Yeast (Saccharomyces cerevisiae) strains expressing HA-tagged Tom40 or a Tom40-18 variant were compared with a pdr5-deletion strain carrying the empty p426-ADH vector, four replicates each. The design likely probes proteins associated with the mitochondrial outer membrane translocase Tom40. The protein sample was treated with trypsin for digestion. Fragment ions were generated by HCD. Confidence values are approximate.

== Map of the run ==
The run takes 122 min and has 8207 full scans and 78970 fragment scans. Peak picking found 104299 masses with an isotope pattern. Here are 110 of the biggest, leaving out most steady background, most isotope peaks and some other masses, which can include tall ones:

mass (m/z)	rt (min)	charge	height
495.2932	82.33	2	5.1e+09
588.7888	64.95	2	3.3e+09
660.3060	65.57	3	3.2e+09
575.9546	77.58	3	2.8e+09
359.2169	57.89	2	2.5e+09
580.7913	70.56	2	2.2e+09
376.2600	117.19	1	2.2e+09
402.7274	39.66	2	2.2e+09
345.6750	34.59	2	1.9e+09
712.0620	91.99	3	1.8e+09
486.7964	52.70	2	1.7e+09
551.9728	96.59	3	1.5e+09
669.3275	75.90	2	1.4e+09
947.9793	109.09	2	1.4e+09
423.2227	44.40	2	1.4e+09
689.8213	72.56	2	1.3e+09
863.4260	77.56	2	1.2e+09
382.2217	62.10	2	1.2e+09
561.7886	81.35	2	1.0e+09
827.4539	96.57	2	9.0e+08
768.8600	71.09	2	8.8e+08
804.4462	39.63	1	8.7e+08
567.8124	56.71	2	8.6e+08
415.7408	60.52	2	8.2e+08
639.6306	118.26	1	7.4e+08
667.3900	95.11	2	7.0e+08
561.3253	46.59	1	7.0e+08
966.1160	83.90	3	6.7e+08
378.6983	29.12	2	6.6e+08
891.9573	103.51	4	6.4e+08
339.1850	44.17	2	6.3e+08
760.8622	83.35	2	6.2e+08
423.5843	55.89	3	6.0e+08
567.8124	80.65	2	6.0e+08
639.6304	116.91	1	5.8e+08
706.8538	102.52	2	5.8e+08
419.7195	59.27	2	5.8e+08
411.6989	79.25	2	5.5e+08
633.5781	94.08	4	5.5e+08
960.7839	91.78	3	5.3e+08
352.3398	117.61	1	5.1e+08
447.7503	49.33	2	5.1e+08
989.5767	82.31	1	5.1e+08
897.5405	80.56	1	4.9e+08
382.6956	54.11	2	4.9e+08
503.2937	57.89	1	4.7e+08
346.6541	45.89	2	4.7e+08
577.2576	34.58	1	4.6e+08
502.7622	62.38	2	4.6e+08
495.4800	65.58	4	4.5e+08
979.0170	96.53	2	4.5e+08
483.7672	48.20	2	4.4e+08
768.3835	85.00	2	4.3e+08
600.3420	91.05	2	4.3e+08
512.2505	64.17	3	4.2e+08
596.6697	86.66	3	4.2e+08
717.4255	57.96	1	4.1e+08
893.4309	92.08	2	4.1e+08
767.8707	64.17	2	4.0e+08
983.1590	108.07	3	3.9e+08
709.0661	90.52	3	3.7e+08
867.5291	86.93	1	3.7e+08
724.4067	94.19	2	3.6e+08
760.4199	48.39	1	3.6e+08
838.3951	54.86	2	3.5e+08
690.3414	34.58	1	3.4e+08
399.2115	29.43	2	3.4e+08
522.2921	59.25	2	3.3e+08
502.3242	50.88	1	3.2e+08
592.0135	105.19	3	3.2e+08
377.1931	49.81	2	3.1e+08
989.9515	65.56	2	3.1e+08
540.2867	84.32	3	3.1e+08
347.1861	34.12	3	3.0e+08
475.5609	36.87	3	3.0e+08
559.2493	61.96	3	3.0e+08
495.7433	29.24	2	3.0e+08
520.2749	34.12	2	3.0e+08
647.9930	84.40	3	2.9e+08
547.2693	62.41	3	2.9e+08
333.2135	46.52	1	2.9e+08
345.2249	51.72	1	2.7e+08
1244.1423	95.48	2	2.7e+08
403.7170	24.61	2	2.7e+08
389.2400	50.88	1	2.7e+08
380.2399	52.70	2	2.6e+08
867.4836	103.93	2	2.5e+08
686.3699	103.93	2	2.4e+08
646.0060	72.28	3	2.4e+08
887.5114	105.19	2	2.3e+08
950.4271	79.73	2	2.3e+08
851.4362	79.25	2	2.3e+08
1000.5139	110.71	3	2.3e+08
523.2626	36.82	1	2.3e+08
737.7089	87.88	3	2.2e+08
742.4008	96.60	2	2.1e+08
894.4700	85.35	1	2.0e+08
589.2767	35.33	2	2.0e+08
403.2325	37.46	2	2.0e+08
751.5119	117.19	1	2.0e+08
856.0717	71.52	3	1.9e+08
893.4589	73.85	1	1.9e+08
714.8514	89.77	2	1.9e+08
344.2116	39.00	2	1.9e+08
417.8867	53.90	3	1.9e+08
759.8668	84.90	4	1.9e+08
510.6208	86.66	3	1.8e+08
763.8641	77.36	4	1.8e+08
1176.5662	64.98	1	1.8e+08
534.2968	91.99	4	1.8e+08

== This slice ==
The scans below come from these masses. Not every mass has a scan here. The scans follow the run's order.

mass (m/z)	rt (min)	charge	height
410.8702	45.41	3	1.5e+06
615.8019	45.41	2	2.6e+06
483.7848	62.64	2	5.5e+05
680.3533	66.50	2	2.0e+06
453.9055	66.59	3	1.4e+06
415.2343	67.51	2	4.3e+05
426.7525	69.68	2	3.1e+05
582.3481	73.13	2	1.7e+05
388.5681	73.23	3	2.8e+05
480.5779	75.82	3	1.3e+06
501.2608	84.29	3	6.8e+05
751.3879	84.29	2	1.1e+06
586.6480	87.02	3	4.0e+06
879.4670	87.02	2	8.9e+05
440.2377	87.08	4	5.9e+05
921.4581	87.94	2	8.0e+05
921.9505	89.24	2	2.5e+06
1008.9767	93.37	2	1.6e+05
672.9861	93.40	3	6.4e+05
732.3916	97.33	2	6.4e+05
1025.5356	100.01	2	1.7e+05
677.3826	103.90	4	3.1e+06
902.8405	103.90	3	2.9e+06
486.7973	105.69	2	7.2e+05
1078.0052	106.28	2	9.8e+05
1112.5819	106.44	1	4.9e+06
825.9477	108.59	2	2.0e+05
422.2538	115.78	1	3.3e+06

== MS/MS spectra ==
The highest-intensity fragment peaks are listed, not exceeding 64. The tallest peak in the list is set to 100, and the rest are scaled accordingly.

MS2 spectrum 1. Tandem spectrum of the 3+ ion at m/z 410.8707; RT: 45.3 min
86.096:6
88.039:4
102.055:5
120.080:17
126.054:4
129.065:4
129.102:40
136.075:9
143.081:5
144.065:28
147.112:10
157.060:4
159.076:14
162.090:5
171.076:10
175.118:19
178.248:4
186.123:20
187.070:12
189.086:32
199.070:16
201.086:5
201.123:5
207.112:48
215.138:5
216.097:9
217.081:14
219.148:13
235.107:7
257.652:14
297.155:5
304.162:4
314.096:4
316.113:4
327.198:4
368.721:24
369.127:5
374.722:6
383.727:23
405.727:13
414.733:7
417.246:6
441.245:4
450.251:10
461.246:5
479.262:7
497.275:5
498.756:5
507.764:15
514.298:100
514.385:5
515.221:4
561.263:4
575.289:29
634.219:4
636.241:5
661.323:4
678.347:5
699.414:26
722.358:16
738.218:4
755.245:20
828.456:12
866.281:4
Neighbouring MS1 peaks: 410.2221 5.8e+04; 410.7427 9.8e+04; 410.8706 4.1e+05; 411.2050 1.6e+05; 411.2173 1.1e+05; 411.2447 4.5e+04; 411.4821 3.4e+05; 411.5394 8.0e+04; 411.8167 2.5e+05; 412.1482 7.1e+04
Interpretation: DTDAEGKPLER
Match probability: 0.99
Assignments:
y1 +R 175.118
y2 +E 304.162
y3 +L 417.246
y4 +P 514.298
y4++ 257.652
y6 +GK 699.414
y7 +E 828.456
y7++ 414.733
y8++ +A 450.251
y9++ +D 507.764
b2 +DT 217.081
y4-NH3 497.275
y7-H2O++ 405.727
y8-H2O++ 441.245
y9-H2O++ 498.756
b2-H2O 199.070
b3-H2O 314.096
a1 88.039
a2 189.086
int(DA-CO) 159.076
int(GK) 186.123
int(DA) 187.070
int(AE) 201.086
int(DAE) 316.113
L/I immonium 86.096
E immonium 102.055

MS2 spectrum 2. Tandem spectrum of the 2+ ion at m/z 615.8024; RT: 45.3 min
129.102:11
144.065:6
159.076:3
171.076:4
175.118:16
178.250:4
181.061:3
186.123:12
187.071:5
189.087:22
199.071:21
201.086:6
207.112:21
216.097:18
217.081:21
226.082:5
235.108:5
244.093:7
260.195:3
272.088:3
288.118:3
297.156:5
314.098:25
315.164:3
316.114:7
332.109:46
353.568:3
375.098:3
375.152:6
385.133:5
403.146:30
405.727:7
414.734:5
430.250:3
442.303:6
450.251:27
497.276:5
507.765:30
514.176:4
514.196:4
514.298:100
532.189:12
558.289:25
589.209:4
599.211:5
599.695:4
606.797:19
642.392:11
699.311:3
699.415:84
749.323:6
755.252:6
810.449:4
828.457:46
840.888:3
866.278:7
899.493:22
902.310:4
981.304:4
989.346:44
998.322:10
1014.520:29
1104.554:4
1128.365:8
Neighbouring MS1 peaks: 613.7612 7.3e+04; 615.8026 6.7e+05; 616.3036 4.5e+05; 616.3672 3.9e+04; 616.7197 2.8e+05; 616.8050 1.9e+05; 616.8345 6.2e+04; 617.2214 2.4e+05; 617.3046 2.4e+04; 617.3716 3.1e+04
Same neutral mass as scan 1, in a different charge state and at about the same time. The peaks in common include scan 1's b2, y1, y4, y6, y7, y7++, y8++ and y9++.
Interpretation: DTDAEGKPLER
Match probability: 0.99
Assignments:
y1 +R 175.118
y4 +PLE 514.298
y5 +K 642.392
y6 +G 699.415
y7 +E 828.457
y7++ 414.734
y8 +A 899.493
y8++ 450.251
y9 +D 1014.520
y9++ 507.765
y10++ +T 558.289
b2 +DT 217.081
b3 +D 332.109
b4 +A 403.146
b5 +E 532.189
b6 +G 589.209
y4-NH3 497.276
y7-H2O 810.449
y7-H2O++ 405.727
b2-H2O 199.071
b3-H2O 314.098
b4-H2O 385.133
b5-H2O 514.176
a2 189.087
a4 375.152
parent-H2O++ 606.797
int(DA-CO) 159.076
int(GK) 186.123
int(DA) 187.071
int(AE) 201.086
int(TDA) 288.118
int(EGK-H2O) 297.156
int(EGK) 315.164
int(DAE) 316.114

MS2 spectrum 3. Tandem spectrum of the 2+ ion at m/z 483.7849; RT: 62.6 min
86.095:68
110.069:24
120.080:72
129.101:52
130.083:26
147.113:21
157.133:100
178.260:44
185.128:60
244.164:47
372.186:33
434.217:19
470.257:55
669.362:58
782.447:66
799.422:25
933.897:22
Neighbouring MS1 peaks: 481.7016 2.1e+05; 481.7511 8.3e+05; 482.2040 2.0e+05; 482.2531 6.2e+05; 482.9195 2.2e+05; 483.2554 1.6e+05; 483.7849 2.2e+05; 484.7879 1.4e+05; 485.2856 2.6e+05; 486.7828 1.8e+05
Interpretation: ALLAQPEPK
Match probability: 0.99
Assignments:
y1 +K 147.113
y2 +P 244.164
y4 +PE 470.257
y6 +AQ 669.362
y7 +L 782.447
b2 +AL 185.128
y1-H2O 129.101
a2 157.133
L/I immonium 86.095

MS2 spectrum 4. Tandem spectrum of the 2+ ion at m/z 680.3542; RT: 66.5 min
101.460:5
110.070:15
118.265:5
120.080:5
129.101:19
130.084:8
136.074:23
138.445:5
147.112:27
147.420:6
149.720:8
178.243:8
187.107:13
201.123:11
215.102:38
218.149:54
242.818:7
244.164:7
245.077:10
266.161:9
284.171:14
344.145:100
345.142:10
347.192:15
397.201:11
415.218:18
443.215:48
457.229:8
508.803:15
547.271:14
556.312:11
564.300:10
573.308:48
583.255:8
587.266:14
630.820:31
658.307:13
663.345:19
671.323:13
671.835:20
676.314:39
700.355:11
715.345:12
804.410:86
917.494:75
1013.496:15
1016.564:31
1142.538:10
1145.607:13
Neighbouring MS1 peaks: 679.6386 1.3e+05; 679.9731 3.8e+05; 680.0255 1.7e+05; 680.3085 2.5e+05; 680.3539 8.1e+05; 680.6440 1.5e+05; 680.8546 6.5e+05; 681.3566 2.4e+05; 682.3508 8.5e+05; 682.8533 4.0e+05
Interpretation: VDEVIKEAEEAK
Match probability: 0.99
Assignments:
y1 +K 147.112
y2 +A 218.149
y3 +E 347.192
y5 +AE 547.271
y6 +E 676.314
y7 +K 804.410
y8 +I 917.494
y9 +V 1016.564
y10 +E 1145.607
y10++ 573.308
y11++ +D 630.820
b2 +VD 215.102
b3 +E 344.145
b4 +V 443.215
b9 1013.496
b10 +E 1142.538
y1-H2O 129.101
y2-NH3 201.123
y6-H2O 658.307
y10-H2O++ 564.300
a2 187.107
a4 415.218
parent-NH3++ 671.835
int(DE) 245.077
int(DEVI) 457.229

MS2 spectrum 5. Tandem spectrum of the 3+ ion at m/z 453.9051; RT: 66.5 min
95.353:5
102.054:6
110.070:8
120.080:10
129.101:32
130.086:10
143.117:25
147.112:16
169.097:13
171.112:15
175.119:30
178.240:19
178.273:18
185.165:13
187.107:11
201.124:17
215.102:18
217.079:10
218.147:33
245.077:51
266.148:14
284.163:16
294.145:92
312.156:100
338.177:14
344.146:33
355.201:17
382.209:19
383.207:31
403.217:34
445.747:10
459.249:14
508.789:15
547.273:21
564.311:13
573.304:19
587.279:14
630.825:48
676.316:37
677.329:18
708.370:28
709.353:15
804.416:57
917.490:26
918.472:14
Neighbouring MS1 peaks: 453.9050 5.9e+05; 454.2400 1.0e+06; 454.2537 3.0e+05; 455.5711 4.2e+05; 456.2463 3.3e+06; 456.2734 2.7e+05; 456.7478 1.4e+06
The same neutral mass as scan 4, in a different charge state and at about the same time. Recurring here: that scan's y1, y2, y5, y6, y7, y8, y10++ and y11++.
Interpretation: VDEVIKEAEEAK
Match probability: 0.99
Assignments:
y1 +K 147.112
y2 +A 218.147
y5 +AEE 547.273
y6 +E 676.316
y7 +K 804.416
y8 +I 917.490
y8++ 459.249
y9++ +V 508.789
y10++ +E 573.304
y11++ +D 630.825
b2 +VD 215.102
b3 +E 344.146
y1-H2O 129.101
y1-NH3 130.086
y2-NH3 201.124
y10-H2O++ 564.311
a2 187.107
E immonium 102.054

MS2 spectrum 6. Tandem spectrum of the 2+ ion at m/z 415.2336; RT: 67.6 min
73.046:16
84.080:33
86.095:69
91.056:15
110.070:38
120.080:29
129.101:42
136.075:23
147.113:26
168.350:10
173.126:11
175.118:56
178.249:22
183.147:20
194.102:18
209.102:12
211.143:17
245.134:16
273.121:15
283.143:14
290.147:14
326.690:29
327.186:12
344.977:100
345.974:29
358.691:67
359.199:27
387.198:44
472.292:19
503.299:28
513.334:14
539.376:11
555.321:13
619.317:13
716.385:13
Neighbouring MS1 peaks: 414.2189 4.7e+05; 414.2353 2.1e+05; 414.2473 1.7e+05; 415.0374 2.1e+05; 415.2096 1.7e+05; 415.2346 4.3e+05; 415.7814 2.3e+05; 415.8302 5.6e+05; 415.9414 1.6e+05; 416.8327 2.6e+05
Interpretation: IPM[Oxidation]LPSR
Match probability: 0.99
Assignments:
y1 +R 175.118
y3 +PS 359.199
y4 +L 472.292
y5 +M[Oxidation] 619.317
y6 +P 716.385
y6++ 358.691
b2 +IP 211.143
y5-CH4SO 555.321
y6-CH4SO++ 326.690
a2 183.147
L/I immonium 86.095

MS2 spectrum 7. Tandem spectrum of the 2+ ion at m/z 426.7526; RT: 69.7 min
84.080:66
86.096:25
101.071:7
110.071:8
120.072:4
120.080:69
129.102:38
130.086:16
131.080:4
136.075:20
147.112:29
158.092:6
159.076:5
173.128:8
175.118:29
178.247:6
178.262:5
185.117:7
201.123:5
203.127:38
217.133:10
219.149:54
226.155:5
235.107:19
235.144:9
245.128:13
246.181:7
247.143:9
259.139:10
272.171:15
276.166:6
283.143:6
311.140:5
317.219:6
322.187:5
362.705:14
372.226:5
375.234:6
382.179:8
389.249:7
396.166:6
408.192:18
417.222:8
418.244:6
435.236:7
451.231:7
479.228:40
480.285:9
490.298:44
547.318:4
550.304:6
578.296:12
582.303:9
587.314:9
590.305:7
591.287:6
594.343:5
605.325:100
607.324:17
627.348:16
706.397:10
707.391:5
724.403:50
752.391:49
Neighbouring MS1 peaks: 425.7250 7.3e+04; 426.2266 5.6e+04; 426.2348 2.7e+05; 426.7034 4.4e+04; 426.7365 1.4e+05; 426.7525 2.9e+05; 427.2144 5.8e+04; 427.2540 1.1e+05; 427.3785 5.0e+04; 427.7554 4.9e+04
Interpretation: KPFYAVK
Match probability: 0.99
Assignments:
y1 +K 147.112
y2 +V 246.181
y3 +A 317.219
y4 +Y 480.285
y5 +F 627.348
y6 +P 724.403
y6++ 362.705
b2 +KP 226.155
b5 +FYA 607.324
b6 +V 706.397
y1-H2O 129.102
y1-NH3 130.086
parent-NH3++ 418.244
int(FYA) 382.179
int(PFY) 408.192
int(PFYA) 479.228
int(PFYAV) 578.296
K-NH3 immonium 84.080
F immonium 120.080
Y immonium 136.075

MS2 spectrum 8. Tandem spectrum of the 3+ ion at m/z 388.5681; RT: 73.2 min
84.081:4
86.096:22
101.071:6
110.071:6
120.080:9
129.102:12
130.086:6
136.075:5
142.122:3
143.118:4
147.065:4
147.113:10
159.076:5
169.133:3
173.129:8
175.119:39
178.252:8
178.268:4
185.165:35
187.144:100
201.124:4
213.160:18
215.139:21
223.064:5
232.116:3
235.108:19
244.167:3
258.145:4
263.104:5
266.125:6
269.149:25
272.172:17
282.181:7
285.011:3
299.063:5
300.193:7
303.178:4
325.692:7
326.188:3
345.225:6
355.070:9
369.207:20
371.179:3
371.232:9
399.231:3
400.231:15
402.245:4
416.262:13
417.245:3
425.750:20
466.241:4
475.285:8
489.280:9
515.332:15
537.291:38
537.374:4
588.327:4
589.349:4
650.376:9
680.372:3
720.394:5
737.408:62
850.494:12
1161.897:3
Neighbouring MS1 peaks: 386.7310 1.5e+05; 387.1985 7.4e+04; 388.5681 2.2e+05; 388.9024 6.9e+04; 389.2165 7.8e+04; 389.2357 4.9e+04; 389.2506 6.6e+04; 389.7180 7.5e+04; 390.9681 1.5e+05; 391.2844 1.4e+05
Interpretation: TLVLSIHQPR
Match probability: 0.99
Assignments:
y1 +R 175.119
y2 +P 272.172
y3 +Q 400.231
y4 +H 537.291
y4++ 269.149
y5 +I 650.376
y5++ 325.692
y6 +S 737.408
y6++ 369.207
y7 +L 850.494
y7++ 425.750
y8++ +V 475.285
b2 +TL 215.139
a2 187.144
int(LS-CO) 173.129
int(LV-CO) 185.165
int(LS) 201.124
int(LV) 213.160
int(HQ) 266.125
int(VLS-H2O) 282.181
int(VLS) 300.193
int(SIHQ) 466.241
L/I immonium 86.096
Q immonium 101.071
H immonium 110.071

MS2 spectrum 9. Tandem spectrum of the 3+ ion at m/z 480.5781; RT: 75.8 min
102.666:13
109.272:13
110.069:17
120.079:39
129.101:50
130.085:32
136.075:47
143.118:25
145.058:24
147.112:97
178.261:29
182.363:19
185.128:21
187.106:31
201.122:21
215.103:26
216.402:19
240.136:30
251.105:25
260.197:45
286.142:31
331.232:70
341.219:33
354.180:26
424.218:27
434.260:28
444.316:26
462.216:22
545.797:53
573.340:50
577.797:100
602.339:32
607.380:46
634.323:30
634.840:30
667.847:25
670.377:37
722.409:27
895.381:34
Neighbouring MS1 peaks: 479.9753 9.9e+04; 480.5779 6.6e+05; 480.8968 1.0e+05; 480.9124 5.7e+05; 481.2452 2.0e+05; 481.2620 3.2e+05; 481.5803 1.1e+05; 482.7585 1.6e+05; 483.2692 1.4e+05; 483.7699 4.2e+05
Interpretation: DGLM[Oxidation]REDYIALK
Match probability: 0.99
Assignments:
y1 +K 147.112
y2 +L 260.197
y3 +A 331.232
y4 +I 444.316
y5 +Y 607.380
y6 +D 722.409
y9++ +M[Oxidation]RE 577.797
b3 +DGL 286.142
y1-H2O 129.101
y1-NH3 130.085
y9-CH4SO++ 545.797
Y immonium 136.075

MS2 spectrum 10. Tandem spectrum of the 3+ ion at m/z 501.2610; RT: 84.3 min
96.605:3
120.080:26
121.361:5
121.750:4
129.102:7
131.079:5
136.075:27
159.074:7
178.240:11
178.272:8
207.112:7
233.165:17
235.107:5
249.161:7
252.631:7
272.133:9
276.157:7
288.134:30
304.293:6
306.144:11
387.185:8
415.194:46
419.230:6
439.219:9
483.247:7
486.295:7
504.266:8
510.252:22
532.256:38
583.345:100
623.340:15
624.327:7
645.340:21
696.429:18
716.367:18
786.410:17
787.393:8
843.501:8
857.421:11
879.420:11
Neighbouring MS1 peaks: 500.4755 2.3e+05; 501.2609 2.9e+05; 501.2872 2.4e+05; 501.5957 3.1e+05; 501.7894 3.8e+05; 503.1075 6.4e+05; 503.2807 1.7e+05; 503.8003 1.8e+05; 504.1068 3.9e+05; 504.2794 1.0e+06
Interpretation: RDPYLAYIAYEK
Match probability: 0.99
Assignments:
y2 +EK 276.157
y3 +Y 439.219
y4 +A 510.252
y5 +I 623.340
y6 +Y 786.410
b2 +RD 272.133
b4 +PY 532.256
b5 +L 645.340
b6 +A 716.367
b7 +Y 879.420
y1-H2O 129.102
int(AYIA) 419.230
Y immonium 136.075

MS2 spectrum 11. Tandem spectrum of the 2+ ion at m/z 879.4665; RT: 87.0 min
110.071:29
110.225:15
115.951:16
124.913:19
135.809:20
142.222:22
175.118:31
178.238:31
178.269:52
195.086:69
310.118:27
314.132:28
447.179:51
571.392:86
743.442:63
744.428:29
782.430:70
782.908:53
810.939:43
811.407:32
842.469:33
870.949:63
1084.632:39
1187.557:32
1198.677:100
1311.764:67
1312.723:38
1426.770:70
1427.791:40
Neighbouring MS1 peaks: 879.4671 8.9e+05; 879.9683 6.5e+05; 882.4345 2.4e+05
Interpretation: HGHDINELVGDGIILR
Match probability: 0.99
Assignments:
y1 +R 175.118
y5 571.392
y7 +GD 743.442
y10 +ELV 1084.632
y11 +N 1198.677
y12 +I 1311.764
y13 +D 1426.770
y14++ +H 782.430
y15++ +G 810.939
b2 +HG 195.086
b4 +HD 447.179
b11 1187.557
b3-H2O 314.132
parent-NH3++ 870.949
H immonium 110.071

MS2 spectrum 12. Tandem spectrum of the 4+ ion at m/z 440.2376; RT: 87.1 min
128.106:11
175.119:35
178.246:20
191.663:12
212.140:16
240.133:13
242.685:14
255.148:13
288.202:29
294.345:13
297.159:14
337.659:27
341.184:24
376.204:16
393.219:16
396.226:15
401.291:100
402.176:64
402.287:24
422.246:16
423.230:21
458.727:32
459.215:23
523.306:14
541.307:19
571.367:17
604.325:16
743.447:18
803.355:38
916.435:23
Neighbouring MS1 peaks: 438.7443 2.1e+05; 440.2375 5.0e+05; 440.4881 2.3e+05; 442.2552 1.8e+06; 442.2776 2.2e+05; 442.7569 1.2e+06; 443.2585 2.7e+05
Interpretation: HGHDINELVGDGIILR
Match probability: 0.90
Assignments:
y1 +R 175.119
y2 +L 288.202
y3 +I 401.291
y7 743.447
b6++ 337.659
b7 +E 803.355
b7++ 402.176
b8 +L 916.435
b8++ 458.727

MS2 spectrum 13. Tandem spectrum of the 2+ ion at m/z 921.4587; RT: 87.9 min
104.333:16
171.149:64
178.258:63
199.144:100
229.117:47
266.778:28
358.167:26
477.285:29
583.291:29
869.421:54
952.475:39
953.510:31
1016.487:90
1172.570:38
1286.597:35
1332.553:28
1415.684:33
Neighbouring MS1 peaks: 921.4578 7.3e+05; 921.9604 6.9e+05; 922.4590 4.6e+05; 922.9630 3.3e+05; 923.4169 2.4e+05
Interpretation: VVVEENGVFSNQFM[Oxidation]VK
Match probability: 0.90
Assignments:
y7 869.421
y8 +F 1016.487
y10 +GV 1172.570
y11 +N 1286.597
y12 +E 1415.684
b2 +VV 199.144
a2 171.149
int(VE) 229.117

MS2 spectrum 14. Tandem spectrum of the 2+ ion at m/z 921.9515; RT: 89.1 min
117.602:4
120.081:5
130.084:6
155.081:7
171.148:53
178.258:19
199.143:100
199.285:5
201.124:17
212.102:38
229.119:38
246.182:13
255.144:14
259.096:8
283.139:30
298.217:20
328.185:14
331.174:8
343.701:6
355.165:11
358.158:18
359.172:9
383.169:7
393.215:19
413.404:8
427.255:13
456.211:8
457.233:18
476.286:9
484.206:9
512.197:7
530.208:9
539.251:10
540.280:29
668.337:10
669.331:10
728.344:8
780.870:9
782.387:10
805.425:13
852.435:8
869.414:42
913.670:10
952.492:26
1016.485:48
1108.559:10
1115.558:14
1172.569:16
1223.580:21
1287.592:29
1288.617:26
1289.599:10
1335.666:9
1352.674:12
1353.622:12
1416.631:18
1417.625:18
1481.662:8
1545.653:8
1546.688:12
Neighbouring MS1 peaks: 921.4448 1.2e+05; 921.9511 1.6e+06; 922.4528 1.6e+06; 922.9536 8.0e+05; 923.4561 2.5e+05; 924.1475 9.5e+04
Relative to scan 13, the neutral mass is about 0.99 Da heavier. The peaks in common include scan 13's b2, y7, y8 and y10. Moved by the same mass: scan 13's y11 to 1287.592.
Interpretation: VVVEEN[Deamidated]GVFSNQFM[Oxidation]VK
Match probability: 0.99
Assignments:
y2 +VK 246.182
y3 +M[Oxidation] 393.215
y4 +F 540.280
y5 +Q 668.337
y6 +N 782.387
y7 +S 869.414
y8 +F 1016.485
y9 +V 1115.558
y10 +G 1172.569
y11 +N[Deamidated] 1287.592
y12 +E 1416.631
b2 +VV 199.143
b3 +V 298.217
b4 +E 427.255
b7 +EN[Deamidated]G 728.344
y1-NH3 130.084
y4-CH4SO 476.286
a2 171.148
int(VE-CO) 201.124
int(VE) 229.119
int(VVE) 328.185
int(VEE) 358.158
F immonium 120.081
y12 iso1 1417.625

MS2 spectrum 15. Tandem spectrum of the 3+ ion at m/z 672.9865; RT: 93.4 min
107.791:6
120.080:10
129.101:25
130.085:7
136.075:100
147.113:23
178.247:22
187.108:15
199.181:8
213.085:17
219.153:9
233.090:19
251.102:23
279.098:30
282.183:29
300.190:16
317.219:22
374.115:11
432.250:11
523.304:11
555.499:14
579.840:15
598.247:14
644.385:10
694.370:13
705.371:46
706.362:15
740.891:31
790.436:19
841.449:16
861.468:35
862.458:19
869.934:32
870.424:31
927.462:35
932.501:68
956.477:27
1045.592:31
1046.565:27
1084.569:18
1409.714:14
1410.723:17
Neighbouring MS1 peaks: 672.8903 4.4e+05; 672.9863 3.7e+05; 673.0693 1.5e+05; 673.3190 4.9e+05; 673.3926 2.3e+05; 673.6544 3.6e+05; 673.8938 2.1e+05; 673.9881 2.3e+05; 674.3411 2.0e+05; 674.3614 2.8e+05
Interpretation: YDEEAPDLKDFYVDGIK
Match probability: 0.99
Assignments:
y1 +K 147.113
y3 +GI 317.219
y4 +D 432.250
y7 +FYV 841.449
y8 +D 956.477
y9 +K 1084.569
y12++ +PDL 705.371
y13++ +A 740.891
y15++ +EE 869.934
b2 +YD 279.098
y1-H2O 129.101
y1-NH3 130.085
y3-NH3 300.190
a2 251.102
int(PD) 213.085
F immonium 120.080
Y immonium 136.075

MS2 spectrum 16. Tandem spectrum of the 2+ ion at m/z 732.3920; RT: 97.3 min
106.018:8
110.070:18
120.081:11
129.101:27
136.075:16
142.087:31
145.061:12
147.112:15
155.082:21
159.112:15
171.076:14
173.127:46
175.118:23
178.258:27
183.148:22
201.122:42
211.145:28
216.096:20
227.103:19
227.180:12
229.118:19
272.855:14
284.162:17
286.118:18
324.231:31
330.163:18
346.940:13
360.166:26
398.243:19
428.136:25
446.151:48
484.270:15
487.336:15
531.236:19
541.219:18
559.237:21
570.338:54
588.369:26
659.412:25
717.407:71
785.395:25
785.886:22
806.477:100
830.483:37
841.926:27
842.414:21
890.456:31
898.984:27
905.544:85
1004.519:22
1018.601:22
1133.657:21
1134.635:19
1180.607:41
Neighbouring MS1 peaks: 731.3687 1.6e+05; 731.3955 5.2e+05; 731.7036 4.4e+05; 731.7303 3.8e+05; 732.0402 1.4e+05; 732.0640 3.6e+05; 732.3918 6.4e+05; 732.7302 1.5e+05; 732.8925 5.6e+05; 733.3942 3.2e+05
Interpretation: SGADDIVFATVQLK
Match probability: 0.99
Assignments:
y1 +K 147.112
y5 588.369
y6 +A 659.412
y7 +F 806.477
y8 +V 905.544
y10 +DI 1133.657
b2 +SG 145.061
b3 +A 216.096
b5 +DD 446.151
b6 +I 559.237
y1-H2O 129.101
b5-H2O 428.136
b6-H2O 541.219
a6 531.236
F immonium 120.081

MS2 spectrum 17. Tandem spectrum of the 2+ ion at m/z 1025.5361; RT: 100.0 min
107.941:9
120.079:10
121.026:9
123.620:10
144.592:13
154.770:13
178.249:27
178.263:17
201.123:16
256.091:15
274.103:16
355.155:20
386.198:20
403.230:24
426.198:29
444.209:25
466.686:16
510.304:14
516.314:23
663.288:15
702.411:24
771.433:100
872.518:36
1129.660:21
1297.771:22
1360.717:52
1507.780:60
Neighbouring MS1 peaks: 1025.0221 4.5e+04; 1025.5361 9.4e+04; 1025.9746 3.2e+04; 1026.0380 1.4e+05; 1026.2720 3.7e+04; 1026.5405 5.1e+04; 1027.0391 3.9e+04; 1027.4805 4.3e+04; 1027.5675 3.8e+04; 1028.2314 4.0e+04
Interpretation: GDTVAVFGC[+71.0371]GTVGLSVIQGAK
Match probability: 0.90
Assignments:
y4 403.230
y5 +I 516.314
y7 +SV 702.411
y9 +GL 872.518
y12 +GTV 1129.660
y14 +GC[+71.0371] 1360.717
y15 +F 1507.780
b3 +GDT 274.103
b5 +VA 444.209
y2-NH3 201.123
b3-H2O 256.091
b5-H2O 426.198
F immonium 120.079

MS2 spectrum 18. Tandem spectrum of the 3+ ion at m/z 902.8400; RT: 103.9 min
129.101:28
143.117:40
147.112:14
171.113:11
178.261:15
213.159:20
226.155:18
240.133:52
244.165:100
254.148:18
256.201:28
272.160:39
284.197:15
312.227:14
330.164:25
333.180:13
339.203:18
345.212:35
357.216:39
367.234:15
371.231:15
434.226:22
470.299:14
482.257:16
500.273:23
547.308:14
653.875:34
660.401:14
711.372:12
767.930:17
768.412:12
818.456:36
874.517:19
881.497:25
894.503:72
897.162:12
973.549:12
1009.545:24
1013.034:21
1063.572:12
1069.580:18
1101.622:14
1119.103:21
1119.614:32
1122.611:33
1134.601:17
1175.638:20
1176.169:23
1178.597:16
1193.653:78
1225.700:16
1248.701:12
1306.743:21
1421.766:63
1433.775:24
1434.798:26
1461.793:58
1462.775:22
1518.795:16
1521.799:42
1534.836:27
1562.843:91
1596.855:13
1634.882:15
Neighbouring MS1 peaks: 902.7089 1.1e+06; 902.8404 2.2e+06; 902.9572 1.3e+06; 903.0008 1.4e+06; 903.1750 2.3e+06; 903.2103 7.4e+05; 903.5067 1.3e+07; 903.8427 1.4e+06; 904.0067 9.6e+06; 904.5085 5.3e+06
Interpretation: EKVIVILTDVYGNKFNNVLLTADK
Match probability: 0.99
Assignments:
y1 +K 147.112
y3 +AD 333.180
y4 +T 434.226
y5 +L 547.308
y6 +L 660.401
y10 1134.601
y13 +GNK 1433.775
y14 +Y 1596.855
y18++ 1013.034
y19++ +I 1069.580
y20++ +V 1119.103
y21++ +I 1175.638
b3 +EKV 357.216
b4 +I 470.299
y1-H2O 129.101
y7-H2O++ 371.231
b2-H2O 240.133
b3-H2O 339.203
parent-NH3+++ 897.162
int(VIV) 312.227
int(LTD) 330.164
y20++ iso1 1119.614

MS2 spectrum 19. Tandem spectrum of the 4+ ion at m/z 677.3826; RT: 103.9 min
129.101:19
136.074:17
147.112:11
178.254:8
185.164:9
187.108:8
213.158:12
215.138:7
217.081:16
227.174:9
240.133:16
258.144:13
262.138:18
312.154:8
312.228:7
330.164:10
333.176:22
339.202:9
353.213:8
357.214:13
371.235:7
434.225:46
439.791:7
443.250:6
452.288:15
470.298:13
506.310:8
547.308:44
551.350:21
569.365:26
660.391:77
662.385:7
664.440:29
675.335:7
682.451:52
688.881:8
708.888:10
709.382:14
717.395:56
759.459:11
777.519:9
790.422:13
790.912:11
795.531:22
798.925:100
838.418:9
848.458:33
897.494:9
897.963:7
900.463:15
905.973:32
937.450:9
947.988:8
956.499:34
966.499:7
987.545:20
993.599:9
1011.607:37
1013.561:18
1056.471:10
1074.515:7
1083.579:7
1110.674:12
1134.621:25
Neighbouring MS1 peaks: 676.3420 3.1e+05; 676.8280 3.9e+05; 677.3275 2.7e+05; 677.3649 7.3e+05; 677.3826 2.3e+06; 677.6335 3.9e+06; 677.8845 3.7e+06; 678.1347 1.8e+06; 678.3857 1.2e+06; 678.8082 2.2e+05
Same neutral mass as scan 18, in a different charge state and at about the same time. Recurring here: that scan's b3, b4, y1, y3, y4, y5, y6 and y10.
Interpretation: EKVIVILTDVYGNKFNNVLLTADK
Match probability: 0.99
Assignments:
y1 +K 147.112
y2 +D 262.138
y3 +A 333.176
y4 +T 434.225
y5 +L 547.308
y6 +L 660.391
y7 +V 759.459
y9 +NN 987.545
y10 +F 1134.621
y12++ +NK 688.881
y13++ +G 717.395
y14++ +Y 798.925
y15++ +V 848.458
y16++ +D 905.973
y17++ +T 956.499
b2 +EK 258.144
b3 +V 357.214
b4 +I 470.298
b5 +V 569.365
b6 +I 682.451
b7 +L 795.531
b9 +TD 1011.607
b9++ 506.310
b10 +V 1110.674
y1-H2O 129.101
y7-H2O++ 371.235
y13-NH3++ 708.888
y17-NH3++ 947.988
b2-H2O 240.133
b3-H2O 339.202
b4-H2O 452.288
b5-H2O 551.350
b6-H2O 664.440
b7-H2O 777.519
b8-H2O++ 439.791
b9-H2O 993.599
int(VI-CO) 185.164
int(VI) 213.158
int(LT) 215.138
int(TD) 217.081
int(IL) 227.174
int(LTD-H2O) 312.154
int(VIV) 312.228
int(LTD) 330.164
int(ILTD) 443.250
Y immonium 136.074

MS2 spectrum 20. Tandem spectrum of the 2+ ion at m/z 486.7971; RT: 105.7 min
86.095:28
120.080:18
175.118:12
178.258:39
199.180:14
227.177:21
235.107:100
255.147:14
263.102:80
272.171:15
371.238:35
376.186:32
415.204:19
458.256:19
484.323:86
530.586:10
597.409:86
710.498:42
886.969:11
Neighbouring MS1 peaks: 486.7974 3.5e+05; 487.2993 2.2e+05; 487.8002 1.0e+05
Interpretation: DFLLLVPR
Match probability: 0.99
Assignments:
y1 +R 175.118
y2 +P 272.171
y3 +V 371.238
y4 +L 484.323
y5 +L 597.409
y6 +L 710.498
b2 +DF 263.102
b3 +L 376.186
y2-NH3 255.147
a2 235.107
int(LL-CO) 199.180
int(LL) 227.177
L/I immonium 86.095
F immonium 120.080

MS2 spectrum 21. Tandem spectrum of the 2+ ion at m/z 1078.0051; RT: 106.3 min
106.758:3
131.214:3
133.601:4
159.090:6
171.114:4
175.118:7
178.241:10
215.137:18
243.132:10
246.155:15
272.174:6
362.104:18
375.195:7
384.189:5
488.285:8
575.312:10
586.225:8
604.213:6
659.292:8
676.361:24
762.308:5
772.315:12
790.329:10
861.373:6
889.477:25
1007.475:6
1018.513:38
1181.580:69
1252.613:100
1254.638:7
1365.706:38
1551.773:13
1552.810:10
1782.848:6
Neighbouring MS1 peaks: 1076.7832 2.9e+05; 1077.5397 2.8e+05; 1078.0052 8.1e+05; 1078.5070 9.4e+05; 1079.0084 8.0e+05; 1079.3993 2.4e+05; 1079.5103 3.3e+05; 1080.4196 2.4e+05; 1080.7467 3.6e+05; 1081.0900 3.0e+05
Interpretation: EIMDDWLAYENVTSLEAR
Match probability: 0.99
Assignments:
y1 +R 175.118
y2 +A 246.155
y3 +E 375.195
y4 +L 488.285
y5 +S 575.312
y6 +T 676.361
y8 +NV 889.477
y9 +E 1018.513
y10 +Y 1181.580
y11 +A 1252.613
y12 +L 1365.706
y13 +W 1551.773
b2 +EI 243.132
a2 215.137
int(MDD) 362.104
W immonium 159.090

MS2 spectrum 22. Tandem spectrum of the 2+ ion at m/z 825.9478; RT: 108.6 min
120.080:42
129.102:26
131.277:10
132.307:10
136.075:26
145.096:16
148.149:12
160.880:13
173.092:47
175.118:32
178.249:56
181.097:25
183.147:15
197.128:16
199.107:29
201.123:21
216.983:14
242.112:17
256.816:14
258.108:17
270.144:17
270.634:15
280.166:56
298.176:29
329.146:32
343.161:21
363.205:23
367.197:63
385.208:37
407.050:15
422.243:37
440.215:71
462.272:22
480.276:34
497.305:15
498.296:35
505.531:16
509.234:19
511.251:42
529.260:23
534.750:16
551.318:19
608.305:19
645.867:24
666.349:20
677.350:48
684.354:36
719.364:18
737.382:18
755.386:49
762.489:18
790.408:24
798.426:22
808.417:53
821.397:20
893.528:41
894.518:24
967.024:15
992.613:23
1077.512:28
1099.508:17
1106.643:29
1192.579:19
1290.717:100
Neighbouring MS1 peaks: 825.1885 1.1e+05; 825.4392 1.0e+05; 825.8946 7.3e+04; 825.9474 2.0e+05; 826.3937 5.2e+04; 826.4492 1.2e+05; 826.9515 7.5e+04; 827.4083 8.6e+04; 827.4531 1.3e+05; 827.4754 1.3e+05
Interpretation: TASTPSNVMTLFLLR
Match probability: 0.99
Assignments:
y1 +R 175.118
y6 762.489
y7 +M 893.528
y8 +V 992.613
y9 +N 1106.643
y11 +PS 1290.717
y11++ 645.867
b2 +TA 173.092
b3-H2O 242.112
b4-H2O 343.161
b5-H2O 440.215
a2 145.096
F immonium 120.080

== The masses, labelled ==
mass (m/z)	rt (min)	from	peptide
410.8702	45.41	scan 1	DTDAEGKPLER
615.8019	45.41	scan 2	DTDAEGKPLER
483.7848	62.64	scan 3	ALLAQPEPK
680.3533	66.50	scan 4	VDEVIKEAEEAK
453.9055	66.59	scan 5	VDEVIKEAEEAK
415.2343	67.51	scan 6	IPM[Oxidation]LPSR
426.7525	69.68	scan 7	KPFYAVK
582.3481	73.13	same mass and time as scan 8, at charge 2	TLVLSIHQPR
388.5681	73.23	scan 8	TLVLSIHQPR
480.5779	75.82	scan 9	DGLM[Oxidation]REDYIALK
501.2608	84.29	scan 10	RDPYLAYIAYEK
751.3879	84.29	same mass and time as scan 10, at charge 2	RDPYLAYIAYEK
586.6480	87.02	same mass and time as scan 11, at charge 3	HGHDINELVGDGIILR
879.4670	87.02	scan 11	HGHDINELVGDGIILR
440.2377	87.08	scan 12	HGHDINELVGDGIILR
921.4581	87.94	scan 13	VVVEENGVFSNQFM[Oxidation]VK
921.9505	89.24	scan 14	VVVEEN[Deamidated]GVFSNQFM[Oxidation]VK
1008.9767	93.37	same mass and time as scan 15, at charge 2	YDEEAPDLKDFYVDGIK
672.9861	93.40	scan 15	YDEEAPDLKDFYVDGIK
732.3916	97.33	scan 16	SGADDIVFATVQLK
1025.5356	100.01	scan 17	GDTVAVFGC[+71.0371]GTVGLSVIQGAK
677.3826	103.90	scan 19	EKVIVILTDVYGNKFNNVLLTADK
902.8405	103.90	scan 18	EKVIVILTDVYGNKFNNVLLTADK
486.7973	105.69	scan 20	DFLLLVPR
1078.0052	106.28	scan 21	EIMDDWLAYENVTSLEAR
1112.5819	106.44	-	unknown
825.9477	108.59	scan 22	TASTPSNVMTLFLLR
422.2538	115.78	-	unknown